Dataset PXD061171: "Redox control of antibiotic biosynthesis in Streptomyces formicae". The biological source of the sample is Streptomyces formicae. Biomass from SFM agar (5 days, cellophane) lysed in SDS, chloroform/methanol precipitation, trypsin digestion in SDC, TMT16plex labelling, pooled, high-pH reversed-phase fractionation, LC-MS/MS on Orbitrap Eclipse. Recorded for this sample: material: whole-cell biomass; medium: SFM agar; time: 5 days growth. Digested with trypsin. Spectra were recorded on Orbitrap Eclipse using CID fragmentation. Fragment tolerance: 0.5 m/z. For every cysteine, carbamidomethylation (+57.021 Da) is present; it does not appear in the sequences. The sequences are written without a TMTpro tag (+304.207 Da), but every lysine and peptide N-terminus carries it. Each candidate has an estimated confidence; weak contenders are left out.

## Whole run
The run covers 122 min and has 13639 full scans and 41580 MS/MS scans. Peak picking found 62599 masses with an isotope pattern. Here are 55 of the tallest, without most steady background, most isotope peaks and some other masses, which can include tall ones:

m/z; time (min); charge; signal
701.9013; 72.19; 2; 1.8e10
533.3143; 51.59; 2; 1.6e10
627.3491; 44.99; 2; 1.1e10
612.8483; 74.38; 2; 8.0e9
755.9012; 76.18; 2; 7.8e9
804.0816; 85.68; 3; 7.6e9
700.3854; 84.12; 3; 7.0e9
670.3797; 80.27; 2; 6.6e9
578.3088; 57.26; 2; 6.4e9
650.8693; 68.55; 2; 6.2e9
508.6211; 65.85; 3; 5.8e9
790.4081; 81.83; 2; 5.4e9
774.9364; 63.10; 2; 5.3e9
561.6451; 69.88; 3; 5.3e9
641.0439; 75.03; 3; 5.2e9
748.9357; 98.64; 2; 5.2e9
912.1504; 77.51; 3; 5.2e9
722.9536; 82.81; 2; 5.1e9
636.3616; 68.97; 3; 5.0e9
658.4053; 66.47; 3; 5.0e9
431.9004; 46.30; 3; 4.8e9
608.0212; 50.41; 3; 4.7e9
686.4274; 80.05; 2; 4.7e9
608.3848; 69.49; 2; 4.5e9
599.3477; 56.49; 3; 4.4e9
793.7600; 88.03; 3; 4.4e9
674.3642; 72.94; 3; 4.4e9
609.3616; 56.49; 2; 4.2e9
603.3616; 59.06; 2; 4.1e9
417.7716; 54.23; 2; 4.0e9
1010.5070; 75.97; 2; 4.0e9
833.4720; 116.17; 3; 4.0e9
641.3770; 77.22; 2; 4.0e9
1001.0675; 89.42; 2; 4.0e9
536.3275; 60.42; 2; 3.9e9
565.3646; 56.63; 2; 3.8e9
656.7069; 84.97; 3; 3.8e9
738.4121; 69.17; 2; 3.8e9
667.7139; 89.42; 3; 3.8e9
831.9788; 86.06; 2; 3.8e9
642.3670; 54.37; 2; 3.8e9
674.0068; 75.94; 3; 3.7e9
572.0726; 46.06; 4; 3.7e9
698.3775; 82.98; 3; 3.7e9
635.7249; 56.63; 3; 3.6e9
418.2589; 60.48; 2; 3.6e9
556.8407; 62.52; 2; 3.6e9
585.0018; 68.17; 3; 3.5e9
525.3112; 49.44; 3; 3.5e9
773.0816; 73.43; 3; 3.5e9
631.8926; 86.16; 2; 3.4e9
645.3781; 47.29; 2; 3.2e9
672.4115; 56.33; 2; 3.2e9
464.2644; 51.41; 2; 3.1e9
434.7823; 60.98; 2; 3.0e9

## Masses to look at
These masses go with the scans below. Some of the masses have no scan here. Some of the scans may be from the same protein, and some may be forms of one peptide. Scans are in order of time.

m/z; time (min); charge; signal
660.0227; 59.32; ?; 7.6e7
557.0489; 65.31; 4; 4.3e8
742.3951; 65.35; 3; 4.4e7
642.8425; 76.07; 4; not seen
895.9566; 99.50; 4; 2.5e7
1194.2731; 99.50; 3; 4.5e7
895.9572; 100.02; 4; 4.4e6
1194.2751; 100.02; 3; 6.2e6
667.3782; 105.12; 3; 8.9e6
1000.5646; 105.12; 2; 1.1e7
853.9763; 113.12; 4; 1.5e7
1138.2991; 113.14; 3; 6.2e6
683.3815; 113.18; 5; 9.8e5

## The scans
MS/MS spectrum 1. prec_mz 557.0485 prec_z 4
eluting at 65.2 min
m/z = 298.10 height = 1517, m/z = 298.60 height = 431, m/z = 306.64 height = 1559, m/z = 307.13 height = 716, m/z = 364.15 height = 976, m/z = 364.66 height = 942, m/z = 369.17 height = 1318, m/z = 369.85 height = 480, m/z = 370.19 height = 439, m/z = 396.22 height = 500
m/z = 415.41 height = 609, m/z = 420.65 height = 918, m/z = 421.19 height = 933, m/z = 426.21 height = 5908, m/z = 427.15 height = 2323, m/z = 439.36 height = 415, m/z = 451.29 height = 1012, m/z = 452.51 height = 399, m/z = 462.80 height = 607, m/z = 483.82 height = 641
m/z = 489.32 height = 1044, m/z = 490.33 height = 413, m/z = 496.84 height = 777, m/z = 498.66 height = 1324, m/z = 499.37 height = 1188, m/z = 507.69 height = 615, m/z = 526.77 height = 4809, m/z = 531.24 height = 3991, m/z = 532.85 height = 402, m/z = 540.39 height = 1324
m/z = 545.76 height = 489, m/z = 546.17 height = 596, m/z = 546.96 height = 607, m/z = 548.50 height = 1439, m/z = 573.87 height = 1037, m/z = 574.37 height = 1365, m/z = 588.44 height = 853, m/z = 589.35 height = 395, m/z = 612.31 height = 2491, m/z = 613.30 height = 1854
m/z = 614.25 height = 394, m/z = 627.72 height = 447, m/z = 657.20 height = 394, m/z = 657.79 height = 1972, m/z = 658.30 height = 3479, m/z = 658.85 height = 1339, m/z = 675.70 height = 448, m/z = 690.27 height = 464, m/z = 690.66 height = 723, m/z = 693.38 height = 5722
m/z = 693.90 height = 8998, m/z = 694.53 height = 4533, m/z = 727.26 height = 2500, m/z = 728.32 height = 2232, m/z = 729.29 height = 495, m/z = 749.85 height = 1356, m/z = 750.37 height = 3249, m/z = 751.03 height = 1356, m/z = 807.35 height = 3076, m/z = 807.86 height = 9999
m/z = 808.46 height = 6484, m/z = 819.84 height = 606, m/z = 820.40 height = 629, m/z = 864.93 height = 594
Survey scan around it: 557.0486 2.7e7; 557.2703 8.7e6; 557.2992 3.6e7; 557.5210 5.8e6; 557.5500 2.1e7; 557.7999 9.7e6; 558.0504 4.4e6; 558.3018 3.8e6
Identified fragments: 369.17 [y(3) +GHR], 426.21 [y(4) +G], 612.31 [y(5) +W], 306.64 [y(5)++], 727.26 [y(6) +D], 364.15 [y(6)++], 420.65 [y(7)++ +L], 540.39 [y(10)++ +PAA], 489.32 [b(2) +IA], 588.44 [b(3) +V], 658.30 [b(10)++], 693.38 [b(11)++ +A], 750.37 [b(12)++ +L], 807.86 [b(13)++ +D], 573.87 [b(8)++ or y(16)-H2O+++], 427.15 [y(4) M+1], 490.33 [b(2) M+1], 589.35 [b(3) M+1]
Call: IAVSAERDPAALDWGGHR
Conf.: very high
From: NAD-dependent glyceraldehyde-3-phosphate dehydrogenase (KY5_7208, A0A291QL37)

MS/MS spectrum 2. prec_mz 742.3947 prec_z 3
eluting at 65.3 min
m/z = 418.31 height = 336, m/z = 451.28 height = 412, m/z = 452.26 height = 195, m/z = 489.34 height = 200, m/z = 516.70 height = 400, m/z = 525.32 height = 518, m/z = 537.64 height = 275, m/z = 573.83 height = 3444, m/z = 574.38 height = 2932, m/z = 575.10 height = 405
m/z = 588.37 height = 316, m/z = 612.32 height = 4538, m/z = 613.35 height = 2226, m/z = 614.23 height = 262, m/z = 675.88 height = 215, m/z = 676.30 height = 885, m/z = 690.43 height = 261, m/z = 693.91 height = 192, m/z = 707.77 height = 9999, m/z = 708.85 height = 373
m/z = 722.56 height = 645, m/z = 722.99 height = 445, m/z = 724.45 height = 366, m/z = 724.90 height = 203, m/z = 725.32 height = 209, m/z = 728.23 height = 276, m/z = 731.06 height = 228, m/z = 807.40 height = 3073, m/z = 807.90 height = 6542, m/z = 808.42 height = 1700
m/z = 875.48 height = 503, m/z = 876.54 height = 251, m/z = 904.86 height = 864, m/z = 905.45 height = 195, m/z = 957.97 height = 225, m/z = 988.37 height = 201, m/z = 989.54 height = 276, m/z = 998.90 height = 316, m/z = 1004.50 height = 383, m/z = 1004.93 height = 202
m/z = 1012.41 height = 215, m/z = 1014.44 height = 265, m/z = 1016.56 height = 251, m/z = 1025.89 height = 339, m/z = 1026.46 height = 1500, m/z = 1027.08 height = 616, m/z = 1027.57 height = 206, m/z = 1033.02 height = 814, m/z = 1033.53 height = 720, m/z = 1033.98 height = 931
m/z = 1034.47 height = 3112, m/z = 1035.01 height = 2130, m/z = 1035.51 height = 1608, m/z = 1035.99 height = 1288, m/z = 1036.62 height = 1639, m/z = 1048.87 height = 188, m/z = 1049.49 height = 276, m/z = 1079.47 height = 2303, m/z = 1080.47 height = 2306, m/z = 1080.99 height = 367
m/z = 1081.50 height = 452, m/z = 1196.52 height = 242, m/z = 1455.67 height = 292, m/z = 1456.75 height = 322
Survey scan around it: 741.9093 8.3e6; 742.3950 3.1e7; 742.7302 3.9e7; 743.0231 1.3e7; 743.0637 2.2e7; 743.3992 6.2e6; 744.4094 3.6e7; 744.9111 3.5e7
The same neutral mass as scan 1, at another charge and at about the same time. Recurring here: that scan's b(2), b(3), b(13)++ and y(5).
Identified fragments: 612.32 [y(5)], 1079.47 [y(10)], 676.30 [y(12)++ +RD], 904.86 [y(17)++], 418.31 [b(1) +I], 489.34 [b(2) +A], 588.37 [b(3) +V], 875.48 [b(6) +SAE], 573.83 [b(8)++ +RD], 807.90 [b(13)++], 1026.46 [b(17)++], 613.35 [y(5) M+1], 876.54 [b(6) M+1]
Call: IAVSAERDPAALDWGGHR
Conf.: very high
From: NAD-dependent glyceraldehyde-3-phosphate dehydrogenase (KY5_7208, A0A291QL37)

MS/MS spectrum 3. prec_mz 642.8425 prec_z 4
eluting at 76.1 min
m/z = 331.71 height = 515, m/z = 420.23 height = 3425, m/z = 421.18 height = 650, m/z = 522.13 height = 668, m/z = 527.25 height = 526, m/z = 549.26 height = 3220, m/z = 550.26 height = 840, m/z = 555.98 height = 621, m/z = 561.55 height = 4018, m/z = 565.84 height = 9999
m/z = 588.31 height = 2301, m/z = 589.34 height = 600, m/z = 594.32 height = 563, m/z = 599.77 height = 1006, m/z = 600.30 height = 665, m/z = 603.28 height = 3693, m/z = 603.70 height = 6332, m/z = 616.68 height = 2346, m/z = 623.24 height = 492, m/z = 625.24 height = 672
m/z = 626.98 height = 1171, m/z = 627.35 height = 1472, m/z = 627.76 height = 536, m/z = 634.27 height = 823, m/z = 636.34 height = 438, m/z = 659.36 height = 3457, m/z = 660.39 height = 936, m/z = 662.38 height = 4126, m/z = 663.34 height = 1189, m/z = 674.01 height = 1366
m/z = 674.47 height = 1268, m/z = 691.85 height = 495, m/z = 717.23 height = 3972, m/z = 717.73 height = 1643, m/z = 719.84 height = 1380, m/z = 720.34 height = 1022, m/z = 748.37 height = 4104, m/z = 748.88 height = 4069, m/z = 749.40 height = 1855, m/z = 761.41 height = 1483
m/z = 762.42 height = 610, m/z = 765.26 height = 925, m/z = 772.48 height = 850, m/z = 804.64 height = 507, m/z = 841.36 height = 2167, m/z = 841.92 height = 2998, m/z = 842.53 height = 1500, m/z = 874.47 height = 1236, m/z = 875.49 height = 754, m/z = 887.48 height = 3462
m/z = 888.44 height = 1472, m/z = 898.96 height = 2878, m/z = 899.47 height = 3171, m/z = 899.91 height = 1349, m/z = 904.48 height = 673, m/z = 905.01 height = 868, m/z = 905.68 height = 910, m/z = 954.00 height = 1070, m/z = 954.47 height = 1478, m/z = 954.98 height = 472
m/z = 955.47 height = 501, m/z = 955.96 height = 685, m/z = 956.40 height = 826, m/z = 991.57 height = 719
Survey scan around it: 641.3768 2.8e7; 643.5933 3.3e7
Identified fragments: 549.26 [y(5)], 662.38 [y(6) +I], 331.71 [y(6)++], 761.41 [y(7) +V], 874.47 [y(8) +I], 691.85 [y(12)++], 719.84 [y(13)++ +G], 748.37 [y(14)++ +G], 841.92 [y(15)++ +W], 561.55 [y(15)+++], 898.96 [y(16)++ +D], 599.77 [y(16)+++], 955.96 [y(17)++ +L], 588.31 [b(3) +DPA], 659.36 [b(4) +A], 772.48 [b(5) +L], 887.48 [b(6) +D], 904.48 [b(14)++], 603.70 [b(14)+++], 954.47 [b(15)++ +V], 420.23 [y(4) or b(1)], 565.84 [b(13)+++ or b(8)++], 717.23 [y(20)+++ or b(17)+++], 550.26 [y(5) M+1], 589.34 [b(3) M+1], 660.39 [b(4) M+1], 663.34 [y(6) M+1], 762.42 [y(7) M+1], 875.49 [y(8) M+1], 888.44 [b(6) M+1]
Call: DPAALDWGGHRVDIVIESTGR
Conf.: very high
From: NAD-dependent glyceraldehyde-3-phosphate dehydrogenase (KY5_7208, A0A291QL37)

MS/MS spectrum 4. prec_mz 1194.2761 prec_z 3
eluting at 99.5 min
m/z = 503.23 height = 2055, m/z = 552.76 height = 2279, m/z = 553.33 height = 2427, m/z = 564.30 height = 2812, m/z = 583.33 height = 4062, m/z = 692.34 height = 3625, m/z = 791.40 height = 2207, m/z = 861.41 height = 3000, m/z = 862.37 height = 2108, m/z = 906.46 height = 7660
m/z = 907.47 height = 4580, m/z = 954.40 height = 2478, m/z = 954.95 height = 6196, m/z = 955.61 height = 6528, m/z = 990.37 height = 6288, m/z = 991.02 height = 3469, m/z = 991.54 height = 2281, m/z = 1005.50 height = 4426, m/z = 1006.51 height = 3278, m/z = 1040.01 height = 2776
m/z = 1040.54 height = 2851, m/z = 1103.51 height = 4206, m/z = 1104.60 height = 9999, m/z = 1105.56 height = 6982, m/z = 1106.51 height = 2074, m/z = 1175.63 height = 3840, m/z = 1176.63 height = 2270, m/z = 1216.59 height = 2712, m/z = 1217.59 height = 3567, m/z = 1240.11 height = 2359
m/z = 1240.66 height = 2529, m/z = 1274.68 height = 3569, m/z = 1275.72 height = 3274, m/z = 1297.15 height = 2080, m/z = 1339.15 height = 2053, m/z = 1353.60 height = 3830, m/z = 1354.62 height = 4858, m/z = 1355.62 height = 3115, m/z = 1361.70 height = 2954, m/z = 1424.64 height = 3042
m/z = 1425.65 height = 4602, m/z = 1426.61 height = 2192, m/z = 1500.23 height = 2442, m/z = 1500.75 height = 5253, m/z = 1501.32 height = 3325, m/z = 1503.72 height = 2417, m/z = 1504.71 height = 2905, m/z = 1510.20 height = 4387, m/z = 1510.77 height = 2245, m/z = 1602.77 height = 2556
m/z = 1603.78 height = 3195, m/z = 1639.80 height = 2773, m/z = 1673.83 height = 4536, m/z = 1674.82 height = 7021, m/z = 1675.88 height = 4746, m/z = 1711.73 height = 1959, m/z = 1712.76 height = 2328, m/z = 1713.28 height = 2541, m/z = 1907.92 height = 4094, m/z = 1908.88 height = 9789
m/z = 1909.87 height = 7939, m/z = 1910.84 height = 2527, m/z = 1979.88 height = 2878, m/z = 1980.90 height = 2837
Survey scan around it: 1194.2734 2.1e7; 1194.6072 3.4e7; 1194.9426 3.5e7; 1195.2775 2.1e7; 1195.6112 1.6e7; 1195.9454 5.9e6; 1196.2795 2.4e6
Identified fragments: 583.33 [y(5)], 861.41 [y(7) +YD], 990.37 [y(8) +E], 1103.51 [y(9) +L], 1216.59 [y(10) +L], 1353.60 [y(11) +H], 1424.64 [y(12) +A], 1907.92 [y(17)], 954.95 [y(17)++], 1040.01 [y(19)++ +VA], 564.30 [b(3) +SGD], 692.34 [b(5) +GA], 791.40 [b(6) +V], 906.46 [b(7) +D], 1005.50 [b(8) +V], 503.23 [b(8)++], 1104.60 [b(9) +V], 1175.63 [b(10) +A], 1274.68 [b(11) +V], 1503.72 [b(13) +ND], 1602.77 [b(14) +V], 1673.83 [b(15) +A], 1240.11 [b(23)++], 1500.23 [b(27)++ or y(29)-H2O++], 862.37 [y(7) M+1], 907.47 [b(7) M+1], 1006.51 [b(8) M+1], 1105.56 [b(9) M+1], 1176.63 [b(10) M+1], 1275.72 [b(11) M+1]
Call: SGDGAVDVVAVNDVAPTATLAHLLEYDSTYGR
Conf.: very high
From: NAD-dependent glyceraldehyde-3-phosphate dehydrogenase (KY5_7208, A0A291QL37)

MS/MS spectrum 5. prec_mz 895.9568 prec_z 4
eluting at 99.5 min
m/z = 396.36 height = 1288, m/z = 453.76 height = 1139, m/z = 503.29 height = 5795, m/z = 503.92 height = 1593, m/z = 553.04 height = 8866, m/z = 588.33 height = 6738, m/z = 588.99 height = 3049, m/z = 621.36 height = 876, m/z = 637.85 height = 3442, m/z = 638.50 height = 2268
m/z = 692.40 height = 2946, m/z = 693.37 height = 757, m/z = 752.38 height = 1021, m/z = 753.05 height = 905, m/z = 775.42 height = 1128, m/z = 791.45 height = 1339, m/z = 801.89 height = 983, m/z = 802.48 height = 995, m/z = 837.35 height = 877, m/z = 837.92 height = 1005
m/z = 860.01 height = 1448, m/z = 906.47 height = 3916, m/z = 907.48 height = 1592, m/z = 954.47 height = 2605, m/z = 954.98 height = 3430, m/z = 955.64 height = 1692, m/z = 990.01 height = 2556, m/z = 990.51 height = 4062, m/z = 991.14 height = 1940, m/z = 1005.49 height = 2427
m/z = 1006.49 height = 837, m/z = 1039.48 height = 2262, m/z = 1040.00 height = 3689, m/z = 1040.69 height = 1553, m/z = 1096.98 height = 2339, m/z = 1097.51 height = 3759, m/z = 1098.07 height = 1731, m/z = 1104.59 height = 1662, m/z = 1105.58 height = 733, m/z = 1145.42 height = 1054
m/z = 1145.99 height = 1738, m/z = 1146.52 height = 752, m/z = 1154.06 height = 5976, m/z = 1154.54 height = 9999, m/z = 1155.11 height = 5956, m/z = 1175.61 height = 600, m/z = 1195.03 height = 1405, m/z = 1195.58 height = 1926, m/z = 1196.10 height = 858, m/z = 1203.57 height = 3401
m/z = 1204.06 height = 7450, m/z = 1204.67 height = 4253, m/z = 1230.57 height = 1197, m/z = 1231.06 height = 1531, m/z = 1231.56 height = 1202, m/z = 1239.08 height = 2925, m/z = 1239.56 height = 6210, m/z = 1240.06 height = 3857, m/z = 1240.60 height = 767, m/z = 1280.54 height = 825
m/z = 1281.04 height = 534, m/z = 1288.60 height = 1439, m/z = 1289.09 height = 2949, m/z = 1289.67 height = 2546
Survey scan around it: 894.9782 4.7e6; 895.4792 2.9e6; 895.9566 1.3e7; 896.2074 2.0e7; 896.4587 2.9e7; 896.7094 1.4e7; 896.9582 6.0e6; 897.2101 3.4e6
Same neutral mass as scan 4, in a different charge state and at about the same time. The peaks in common include scan 4's b(7), b(8), b(9), b(10), b(23)++, y(8), y(17)++ and y(19)++.
Identified fragments: 990.51 [y(8)], 954.98 [y(17)++], 990.01 [y(18)++ +A], 1040.00 [y(19)++ +V], 1097.51 [y(20)++ +D], 1154.54 [y(21)++ +N], 1204.06 [y(22)++ +V], 1239.08 [y(23)++ +A], 1288.60 [y(24)++ +V], 621.36 [b(4)], 692.40 [b(5) +A], 791.45 [b(6) +V], 906.47 [b(7) +D], 1005.49 [b(8) +V], 1104.59 [b(9) +V], 1175.61 [b(10) +A], 1240.06 [b(23)++], 693.37 [b(5) M+1], 907.48 [b(7) M+1], 1006.49 [b(8) M+1]
Call: SGDGAVDVVAVNDVAPTATLAHLLEYDSTYGR
Conf.: high
From: NAD-dependent glyceraldehyde-3-phosphate dehydrogenase (KY5_7208, A0A291QL37)

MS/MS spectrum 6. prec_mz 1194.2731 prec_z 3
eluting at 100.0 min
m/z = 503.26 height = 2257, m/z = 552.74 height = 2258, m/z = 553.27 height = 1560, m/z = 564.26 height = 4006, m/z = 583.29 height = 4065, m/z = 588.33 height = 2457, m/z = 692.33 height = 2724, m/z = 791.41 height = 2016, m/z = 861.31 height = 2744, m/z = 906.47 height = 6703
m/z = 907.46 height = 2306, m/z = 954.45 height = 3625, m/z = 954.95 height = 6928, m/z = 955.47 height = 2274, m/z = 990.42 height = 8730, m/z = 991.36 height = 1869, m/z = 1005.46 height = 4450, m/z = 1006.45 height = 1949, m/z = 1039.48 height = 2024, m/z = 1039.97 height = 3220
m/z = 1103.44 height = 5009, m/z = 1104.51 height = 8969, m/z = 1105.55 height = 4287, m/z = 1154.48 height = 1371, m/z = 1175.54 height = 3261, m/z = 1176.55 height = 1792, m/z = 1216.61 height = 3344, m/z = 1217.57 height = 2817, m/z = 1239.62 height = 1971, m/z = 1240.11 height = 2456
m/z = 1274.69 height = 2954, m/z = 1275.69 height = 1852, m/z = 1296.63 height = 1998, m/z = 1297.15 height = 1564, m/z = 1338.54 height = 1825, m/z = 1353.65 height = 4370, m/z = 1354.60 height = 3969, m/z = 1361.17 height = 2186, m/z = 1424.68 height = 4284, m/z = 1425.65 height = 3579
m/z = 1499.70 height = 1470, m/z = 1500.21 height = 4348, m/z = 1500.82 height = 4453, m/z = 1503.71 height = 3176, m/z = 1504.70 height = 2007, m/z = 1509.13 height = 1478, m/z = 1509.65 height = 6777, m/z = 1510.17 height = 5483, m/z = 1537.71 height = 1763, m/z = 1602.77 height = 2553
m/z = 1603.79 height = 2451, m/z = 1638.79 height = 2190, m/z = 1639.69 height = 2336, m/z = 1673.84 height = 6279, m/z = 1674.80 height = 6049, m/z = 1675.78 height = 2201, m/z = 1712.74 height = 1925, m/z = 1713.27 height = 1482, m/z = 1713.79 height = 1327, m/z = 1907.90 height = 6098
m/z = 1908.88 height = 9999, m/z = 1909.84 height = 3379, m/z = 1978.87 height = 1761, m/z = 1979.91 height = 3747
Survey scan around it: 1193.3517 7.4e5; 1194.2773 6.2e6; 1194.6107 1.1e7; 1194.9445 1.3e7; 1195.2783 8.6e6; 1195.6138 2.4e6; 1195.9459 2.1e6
Same neutral mass as scan 5, at another charge. The peaks in common include scan 5's b(8), b(9), b(10), b(23)++, y(8), y(17)++, y(19)++ and y(21)++.
Identified fragments: 583.29 [y(5)], 861.31 [y(7) +YD], 990.42 [y(8) +E], 1103.44 [y(9) +L], 1216.61 [y(10) +L], 1353.65 [y(11) +H], 1424.68 [y(12) +A], 1537.71 [y(13) +L], 1638.79 [y(14) +T], 1907.90 [y(17) +PTA], 954.95 [y(17)++], 1978.87 [y(18) +A], 1039.97 [y(19)++ +V], 1154.48 [y(21)++ +ND], 1338.54 [y(25)++], 1509.65 [y(29)++], 564.26 [b(3) +SGD], 692.33 [b(5) +GA], 791.41 [b(6) +V], 906.47 [b(7) +D], 1005.46 [b(8) +V], 503.26 [b(8)++], 1104.51 [b(9) +V], 1175.54 [b(10) +A], 588.33 [b(10)++], 1274.69 [b(11) +V], 1503.71 [b(13) +ND], 1602.77 [b(14) +V], 1673.84 [b(15) +A], 1240.11 [b(23)++], 1296.63 [b(24)++ +L], 1361.17 [b(25)++ +E], 1500.21 [b(27)++ +YD], 552.74 [b(9)++ or y(9)++], 907.46 [b(7) M+1], 991.36 [y(8) M+1], 1006.45 [b(8) M+1], 1105.55 [b(9) M+1], 1176.55 [b(10) M+1], 1217.57 [y(10) M+1], 1275.69 [b(11) M+1], 1354.60 [y(11) M+1], 1425.65 [y(12) M+1], 1504.70 [b(13) M+1], 1603.79 [b(14) M+1], 1639.69 [y(14) M+1], 1674.80 [b(15) M+1]
Call: SGDGAVDVVAVNDVAPTATLAHLLEYDSTYGR
Conf.: very high
From: NAD-dependent glyceraldehyde-3-phosphate dehydrogenase (KY5_7208, A0A291QL37)

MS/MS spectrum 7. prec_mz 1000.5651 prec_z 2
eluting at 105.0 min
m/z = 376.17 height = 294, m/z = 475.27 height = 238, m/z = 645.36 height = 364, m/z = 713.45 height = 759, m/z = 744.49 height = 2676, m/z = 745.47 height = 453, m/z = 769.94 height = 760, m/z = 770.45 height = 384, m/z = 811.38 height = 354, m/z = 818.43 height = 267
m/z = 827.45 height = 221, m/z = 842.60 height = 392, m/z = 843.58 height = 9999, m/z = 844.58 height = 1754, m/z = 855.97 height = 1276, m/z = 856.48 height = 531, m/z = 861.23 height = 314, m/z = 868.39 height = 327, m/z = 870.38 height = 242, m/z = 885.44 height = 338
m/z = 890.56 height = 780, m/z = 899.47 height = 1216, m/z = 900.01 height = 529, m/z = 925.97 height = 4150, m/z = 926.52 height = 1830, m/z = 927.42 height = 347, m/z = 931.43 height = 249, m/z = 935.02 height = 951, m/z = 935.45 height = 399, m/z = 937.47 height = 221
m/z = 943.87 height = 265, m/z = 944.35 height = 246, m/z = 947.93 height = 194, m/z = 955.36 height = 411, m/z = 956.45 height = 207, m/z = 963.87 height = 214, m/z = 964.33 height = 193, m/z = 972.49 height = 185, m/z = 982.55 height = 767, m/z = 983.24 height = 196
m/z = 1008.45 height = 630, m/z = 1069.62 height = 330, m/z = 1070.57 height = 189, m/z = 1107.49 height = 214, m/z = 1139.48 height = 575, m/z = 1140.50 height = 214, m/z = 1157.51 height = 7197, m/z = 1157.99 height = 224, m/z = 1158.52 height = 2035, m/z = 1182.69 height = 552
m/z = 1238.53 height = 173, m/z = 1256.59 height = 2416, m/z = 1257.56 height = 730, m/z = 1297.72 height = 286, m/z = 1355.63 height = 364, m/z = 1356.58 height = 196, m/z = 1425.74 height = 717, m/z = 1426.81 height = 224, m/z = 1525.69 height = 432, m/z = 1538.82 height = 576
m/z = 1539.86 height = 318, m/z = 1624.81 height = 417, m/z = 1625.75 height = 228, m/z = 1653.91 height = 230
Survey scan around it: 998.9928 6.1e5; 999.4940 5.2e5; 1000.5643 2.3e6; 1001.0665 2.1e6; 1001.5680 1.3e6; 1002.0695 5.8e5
Identified fragments: 818.43 [y(9)], 931.43 [y(10) +L], 1157.51 [y(12) +PE], 1256.59 [y(13) +V], 1355.63 [y(14) +V], 1525.69 [y(16) +GL], 1624.81 [y(17) +V], 376.17 [b(1) +A], 475.27 [b(2) +V], 645.36 [b(4) +GL], 744.49 [b(5) +V], 843.58 [b(6) +V], 1069.62 [b(8) +PE], 1182.69 [b(9) +L], 1297.72 [b(10) +D], 1425.74 [b(12) +GA], 1538.82 [b(13) +L], 1653.91 [b(14) +D], 1139.48 [y(12)-H2O], 1238.53 [y(13)-H2O], 745.47 [b(5) M+1], 844.58 [b(6) M+1], 1070.57 [b(8) M+1], 1140.50 [y(12)-H2O M+1], 1257.56 [y(13) M+1], 1356.58 [y(14) M+1], 1426.81 [b(12) M+1], 1539.86 [b(13) M+1], 1625.75 [y(17) M+1]
Call: AVGLVVPELDGALDGSAL
Conf.: very high
From: NAD-dependent glyceraldehyde-3-phosphate dehydrogenase (KY5_7208, A0A291QL37)

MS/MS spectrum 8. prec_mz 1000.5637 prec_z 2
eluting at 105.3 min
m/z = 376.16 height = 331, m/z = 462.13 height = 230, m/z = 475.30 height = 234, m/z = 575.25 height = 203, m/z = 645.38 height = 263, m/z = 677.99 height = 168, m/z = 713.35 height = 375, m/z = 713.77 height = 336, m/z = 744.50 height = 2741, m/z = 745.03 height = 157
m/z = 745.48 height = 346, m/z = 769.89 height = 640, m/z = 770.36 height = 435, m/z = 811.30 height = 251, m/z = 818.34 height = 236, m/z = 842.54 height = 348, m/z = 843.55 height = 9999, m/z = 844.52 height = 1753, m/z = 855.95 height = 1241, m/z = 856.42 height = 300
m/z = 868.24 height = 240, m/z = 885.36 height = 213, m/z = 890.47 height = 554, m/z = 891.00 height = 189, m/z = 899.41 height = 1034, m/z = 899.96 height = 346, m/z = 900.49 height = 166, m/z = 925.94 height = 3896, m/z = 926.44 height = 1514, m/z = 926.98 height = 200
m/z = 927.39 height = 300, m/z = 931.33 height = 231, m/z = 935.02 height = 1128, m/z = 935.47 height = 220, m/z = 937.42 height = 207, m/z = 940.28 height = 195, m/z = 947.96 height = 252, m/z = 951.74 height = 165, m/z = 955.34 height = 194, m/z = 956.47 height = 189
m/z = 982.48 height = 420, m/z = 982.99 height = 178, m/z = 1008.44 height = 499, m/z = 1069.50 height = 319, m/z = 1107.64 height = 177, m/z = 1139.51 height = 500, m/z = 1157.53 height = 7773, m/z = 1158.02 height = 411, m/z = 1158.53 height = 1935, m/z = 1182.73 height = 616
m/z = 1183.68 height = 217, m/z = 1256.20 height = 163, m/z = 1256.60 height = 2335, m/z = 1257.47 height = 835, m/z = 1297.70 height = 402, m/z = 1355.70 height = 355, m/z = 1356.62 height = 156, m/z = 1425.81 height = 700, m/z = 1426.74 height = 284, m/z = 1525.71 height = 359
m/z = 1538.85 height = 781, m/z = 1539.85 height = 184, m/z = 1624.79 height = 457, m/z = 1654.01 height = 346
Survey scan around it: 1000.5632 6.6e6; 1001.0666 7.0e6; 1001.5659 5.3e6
Same precursor as scan 7 and at about the same time. The peaks in common include that scan's b(14), y(9), y(10), y(12), y(13), y(14), y(16) and y(17).
Identified fragments: 462.13 [y(5)], 575.25 [y(6) +L], 818.34 [y(9) +DGA], 931.33 [y(10) +L], 1157.53 [y(12) +PE], 1256.60 [y(13) +V], 1355.70 [y(14) +V], 1525.71 [y(16) +GL], 1624.79 [y(17) +V], 376.16 [b(1) +A], 475.30 [b(2) +V], 645.38 [b(4) +GL], 744.50 [b(5) +V], 843.55 [b(6) +V], 1069.50 [b(8) +PE], 1182.73 [b(9) +L], 1297.70 [b(10) +D], 1425.81 [b(12) +GA], 1538.85 [b(13) +L], 1654.01 [b(14) +D], 1139.51 [y(12)-H2O], 844.52 [b(6) M+1], 1183.68 [b(9) M+1], 1257.47 [y(13) M+1], 1356.62 [y(14) M+1], 1426.74 [b(12) M+1], 1539.85 [b(13) M+1]
Call: AVGLVVPELDGALDGSAL
Conf.: very high
From: NAD-dependent glyceraldehyde-3-phosphate dehydrogenase (KY5_7208, A0A291QL37)

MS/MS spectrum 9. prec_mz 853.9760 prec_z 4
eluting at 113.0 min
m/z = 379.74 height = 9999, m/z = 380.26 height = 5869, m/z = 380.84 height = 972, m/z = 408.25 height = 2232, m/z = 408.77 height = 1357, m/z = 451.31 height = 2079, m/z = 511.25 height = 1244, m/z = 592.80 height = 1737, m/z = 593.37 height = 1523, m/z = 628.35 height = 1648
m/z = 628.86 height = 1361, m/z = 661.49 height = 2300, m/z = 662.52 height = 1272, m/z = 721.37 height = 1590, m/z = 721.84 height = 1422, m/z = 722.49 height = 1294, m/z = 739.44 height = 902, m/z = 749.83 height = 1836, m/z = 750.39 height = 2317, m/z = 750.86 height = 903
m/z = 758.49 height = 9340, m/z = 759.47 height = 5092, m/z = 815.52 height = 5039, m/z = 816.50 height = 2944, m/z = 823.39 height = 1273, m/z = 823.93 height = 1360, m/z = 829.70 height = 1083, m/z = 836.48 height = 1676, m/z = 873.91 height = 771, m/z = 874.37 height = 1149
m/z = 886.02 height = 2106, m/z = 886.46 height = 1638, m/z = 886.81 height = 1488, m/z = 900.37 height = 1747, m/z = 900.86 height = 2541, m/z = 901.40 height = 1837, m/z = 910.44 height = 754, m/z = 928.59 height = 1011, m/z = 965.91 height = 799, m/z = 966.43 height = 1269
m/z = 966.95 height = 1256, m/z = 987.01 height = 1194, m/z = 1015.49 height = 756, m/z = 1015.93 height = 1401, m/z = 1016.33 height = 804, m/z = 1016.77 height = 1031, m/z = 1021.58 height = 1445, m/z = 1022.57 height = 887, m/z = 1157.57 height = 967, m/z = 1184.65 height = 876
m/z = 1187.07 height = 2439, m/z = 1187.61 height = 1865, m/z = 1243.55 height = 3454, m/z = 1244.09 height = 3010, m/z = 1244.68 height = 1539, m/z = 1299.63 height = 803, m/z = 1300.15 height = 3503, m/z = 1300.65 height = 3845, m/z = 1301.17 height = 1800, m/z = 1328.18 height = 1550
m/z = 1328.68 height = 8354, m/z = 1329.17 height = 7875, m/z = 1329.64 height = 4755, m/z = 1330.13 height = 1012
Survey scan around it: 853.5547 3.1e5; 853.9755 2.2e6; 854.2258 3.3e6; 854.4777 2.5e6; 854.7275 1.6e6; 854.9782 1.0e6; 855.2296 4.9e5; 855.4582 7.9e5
Identified fragments: 451.31 [y(1) +K], 661.49 [y(3) +PL], 758.49 [y(4) +P], 379.74 [y(4)++], 815.52 [y(5) +G], 408.25 [y(5)++], 928.59 [y(6) +L], 987.01 [y(16)++], 1021.58 [b(8)], 1184.65 [b(9) +Y], 823.39 [b(14)++], 874.37 [b(15)++ +T], 966.43 [b(17)++ +AI], 1015.49 [b(18)++ +V], 1243.55 [b(22)++], 1300.15 [b(23)++ +L], 1328.68 [b(24)++ +G], 910.44 [y(6)-H2O], 628.35 [y(9)++ or b(10)++], 662.52 [y(3) M+1], 759.47 [y(4) M+1], 816.50 [y(5) M+1], 1022.57 [b(8) M+1]
Call: LSASTADAYADAGFTAIVQDVILGPPLK
Conf.: high
From: Phosphotransferase (KY5_3096c, A0A291Q9K6)

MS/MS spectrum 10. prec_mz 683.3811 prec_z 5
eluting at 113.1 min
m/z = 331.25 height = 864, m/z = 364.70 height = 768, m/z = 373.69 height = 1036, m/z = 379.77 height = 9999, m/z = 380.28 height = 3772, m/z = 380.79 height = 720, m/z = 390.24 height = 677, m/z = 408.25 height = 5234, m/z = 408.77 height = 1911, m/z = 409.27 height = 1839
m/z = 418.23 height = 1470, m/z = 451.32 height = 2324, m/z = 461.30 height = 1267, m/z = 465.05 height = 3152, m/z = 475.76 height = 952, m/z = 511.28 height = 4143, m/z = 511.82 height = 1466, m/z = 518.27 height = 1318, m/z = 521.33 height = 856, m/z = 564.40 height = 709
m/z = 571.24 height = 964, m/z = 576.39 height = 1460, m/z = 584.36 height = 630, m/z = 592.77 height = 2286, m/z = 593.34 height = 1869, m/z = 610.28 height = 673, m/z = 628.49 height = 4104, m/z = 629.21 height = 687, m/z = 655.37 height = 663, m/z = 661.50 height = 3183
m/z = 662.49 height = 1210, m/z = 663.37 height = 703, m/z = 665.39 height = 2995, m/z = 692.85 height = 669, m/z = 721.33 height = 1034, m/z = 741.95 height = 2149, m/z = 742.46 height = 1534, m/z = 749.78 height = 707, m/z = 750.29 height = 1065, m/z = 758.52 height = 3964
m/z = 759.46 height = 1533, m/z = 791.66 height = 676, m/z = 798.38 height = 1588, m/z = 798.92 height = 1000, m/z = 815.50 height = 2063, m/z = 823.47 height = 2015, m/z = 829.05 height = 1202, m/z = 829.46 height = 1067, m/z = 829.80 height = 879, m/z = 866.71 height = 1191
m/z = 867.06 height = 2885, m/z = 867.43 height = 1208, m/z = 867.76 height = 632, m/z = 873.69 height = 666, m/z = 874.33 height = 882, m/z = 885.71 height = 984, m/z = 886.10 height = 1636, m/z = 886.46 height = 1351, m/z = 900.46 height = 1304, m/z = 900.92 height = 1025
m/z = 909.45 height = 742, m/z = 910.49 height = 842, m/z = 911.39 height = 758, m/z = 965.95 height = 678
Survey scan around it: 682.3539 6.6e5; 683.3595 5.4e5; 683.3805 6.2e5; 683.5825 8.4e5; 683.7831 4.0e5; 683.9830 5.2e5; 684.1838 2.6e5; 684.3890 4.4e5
The same neutral mass as scan 9, in a different charge state and at about the same time. Shared peaks include that scan's b(14)++, b(17)++, y(1), y(3), y(4), y(4)++, y(5) and y(5)++.
Identified fragments: 451.32 [y(1) +K], 564.40 [y(2) +L], 661.50 [y(3) +P], 331.25 [y(3)++], 758.52 [y(4) +P], 379.77 [y(4)++], 815.50 [y(5) +G], 408.25 [y(5)++], 465.05 [y(6)++ +L], 521.33 [y(7)++ +I], 741.95 [y(11)++], 576.39 [b(3) +LSA], 511.28 [b(8)++], 823.47 [b(14)++], 909.45 [b(16)++ +TA], 965.95 [b(17)++ +I], 900.46 [b(16)-H2O++], 390.24 [a(1)], 628.49 [y(9)++ or b(10)++], 662.49 [y(3) M+1], 759.46 [y(4) M+1]
Call: LSASTADAYADAGFTAIVQDVILGPPLK
Conf.: very high
From: Phosphotransferase (KY5_3096c, A0A291Q9K6)

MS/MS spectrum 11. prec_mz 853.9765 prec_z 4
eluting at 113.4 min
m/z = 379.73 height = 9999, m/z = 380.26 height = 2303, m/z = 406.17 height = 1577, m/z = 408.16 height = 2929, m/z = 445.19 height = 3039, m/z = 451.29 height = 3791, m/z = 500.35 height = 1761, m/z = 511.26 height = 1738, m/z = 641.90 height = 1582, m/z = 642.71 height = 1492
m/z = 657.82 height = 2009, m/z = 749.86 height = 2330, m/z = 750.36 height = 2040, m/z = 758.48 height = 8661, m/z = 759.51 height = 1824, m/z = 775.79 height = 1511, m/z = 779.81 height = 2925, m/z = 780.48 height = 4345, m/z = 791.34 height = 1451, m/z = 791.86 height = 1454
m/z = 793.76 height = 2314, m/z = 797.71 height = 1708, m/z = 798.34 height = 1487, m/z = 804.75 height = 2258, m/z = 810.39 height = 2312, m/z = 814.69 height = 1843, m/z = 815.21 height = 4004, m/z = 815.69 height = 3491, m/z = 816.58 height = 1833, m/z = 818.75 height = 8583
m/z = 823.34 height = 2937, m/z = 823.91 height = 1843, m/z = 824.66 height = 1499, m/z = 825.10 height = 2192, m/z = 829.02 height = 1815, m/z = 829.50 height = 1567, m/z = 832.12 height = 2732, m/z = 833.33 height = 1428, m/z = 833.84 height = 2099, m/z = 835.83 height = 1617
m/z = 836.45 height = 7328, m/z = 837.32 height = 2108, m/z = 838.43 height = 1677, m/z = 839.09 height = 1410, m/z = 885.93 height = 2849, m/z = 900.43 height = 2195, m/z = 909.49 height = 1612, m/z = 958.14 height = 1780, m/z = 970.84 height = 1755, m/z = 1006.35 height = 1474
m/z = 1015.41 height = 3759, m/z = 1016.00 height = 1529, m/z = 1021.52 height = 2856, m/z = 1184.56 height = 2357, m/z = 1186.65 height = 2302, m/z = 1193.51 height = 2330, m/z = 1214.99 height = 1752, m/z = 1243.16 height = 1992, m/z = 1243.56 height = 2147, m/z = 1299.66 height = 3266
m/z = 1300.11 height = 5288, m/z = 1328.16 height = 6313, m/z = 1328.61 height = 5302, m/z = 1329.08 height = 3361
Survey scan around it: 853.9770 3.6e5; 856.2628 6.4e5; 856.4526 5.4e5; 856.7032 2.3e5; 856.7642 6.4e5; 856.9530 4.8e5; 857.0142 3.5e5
Same precursor as scan 9 and at about the same time. Recurring here: that scan's b(14)++, b(18)++, b(22)++, b(23)++, y(1), y(4), y(4)++ and y(5).
Identified fragments: 451.29 [y(1) +K], 758.48 [y(4) +PPL], 379.73 [y(4)++], 815.69 [y(5) +G], 958.14 [y(15)++], 1021.52 [b(8)], 1184.56 [b(9) +Y], 823.34 [b(14)++], 909.49 [b(16)++ +TA], 1015.41 [b(18)++ +IV], 1186.65 [b(21)++ +QDV], 1243.16 [b(22)++ +I], 1300.11 [b(23)++ +L], 1328.16 [b(24)++ +G], 900.43 [b(16)-H2O++], 759.51 [y(4) M+1], 816.58 [y(5) M+1]
Call: LSASTADAYADAGFTAIVQDVILGPPLK
Conf.: high
From: Phosphotransferase (KY5_3096c, A0A291Q9K6)

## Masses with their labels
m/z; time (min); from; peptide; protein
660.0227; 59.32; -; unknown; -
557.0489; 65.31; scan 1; IAVSAERDPAALDWGGHR; NAD-dependent glyceraldehyde-3-phosphate dehydrogenase (A0A291QL37)
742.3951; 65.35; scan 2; IAVSAERDPAALDWGGHR; NAD-dependent glyceraldehyde-3-phosphate dehydrogenase (A0A291QL37)
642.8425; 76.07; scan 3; DPAALDWGGHRVDIVIESTGR; NAD-dependent glyceraldehyde-3-phosphate dehydrogenase (A0A291QL37)
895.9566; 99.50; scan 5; SGDGAVDVVAVNDVAPTATLAHLLEYDSTYGR; NAD-dependent glyceraldehyde-3-phosphate dehydrogenase (A0A291QL37)
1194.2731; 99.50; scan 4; SGDGAVDVVAVNDVAPTATLAHLLEYDSTYGR; NAD-dependent glyceraldehyde-3-phosphate dehydrogenase (A0A291QL37)
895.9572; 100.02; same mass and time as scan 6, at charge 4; SGDGAVDVVAVNDVAPTATLAHLLEYDSTYGR; NAD-dependent glyceraldehyde-3-phosphate dehydrogenase (A0A291QL37)
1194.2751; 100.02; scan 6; SGDGAVDVVAVNDVAPTATLAHLLEYDSTYGR; NAD-dependent glyceraldehyde-3-phosphate dehydrogenase (A0A291QL37)
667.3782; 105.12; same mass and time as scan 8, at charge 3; AVGLVVPELDGALDGSAL; NAD-dependent glyceraldehyde-3-phosphate dehydrogenase (A0A291QL37)
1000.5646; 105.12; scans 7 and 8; AVGLVVPELDGALDGSAL; NAD-dependent glyceraldehyde-3-phosphate dehydrogenase (A0A291QL37)
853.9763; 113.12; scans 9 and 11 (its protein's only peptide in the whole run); LSASTADAYADAGFTAIVQDVILGPPLK; Phosphotransferase (A0A291Q9K6) (rests on one peptide)
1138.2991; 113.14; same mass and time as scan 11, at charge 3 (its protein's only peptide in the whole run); LSASTADAYADAGFTAIVQDVILGPPLK; Phosphotransferase (A0A291Q9K6) (rests on one peptide)
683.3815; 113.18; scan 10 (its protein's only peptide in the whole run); LSASTADAYADAGFTAIVQDVILGPPLK; Phosphotransferase (A0A291Q9K6) (rests on one peptide)

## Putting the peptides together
- Scans 1, 2, 3, 4, 5, 6, 7 and 8: 4 peptides of NAD-dependent glyceraldehyde-3-phosphate dehydrogenase (KY5_7208, A0A291QL37). These scans cover residues 25-56, 75-102 and 218-235 of its 336 residues.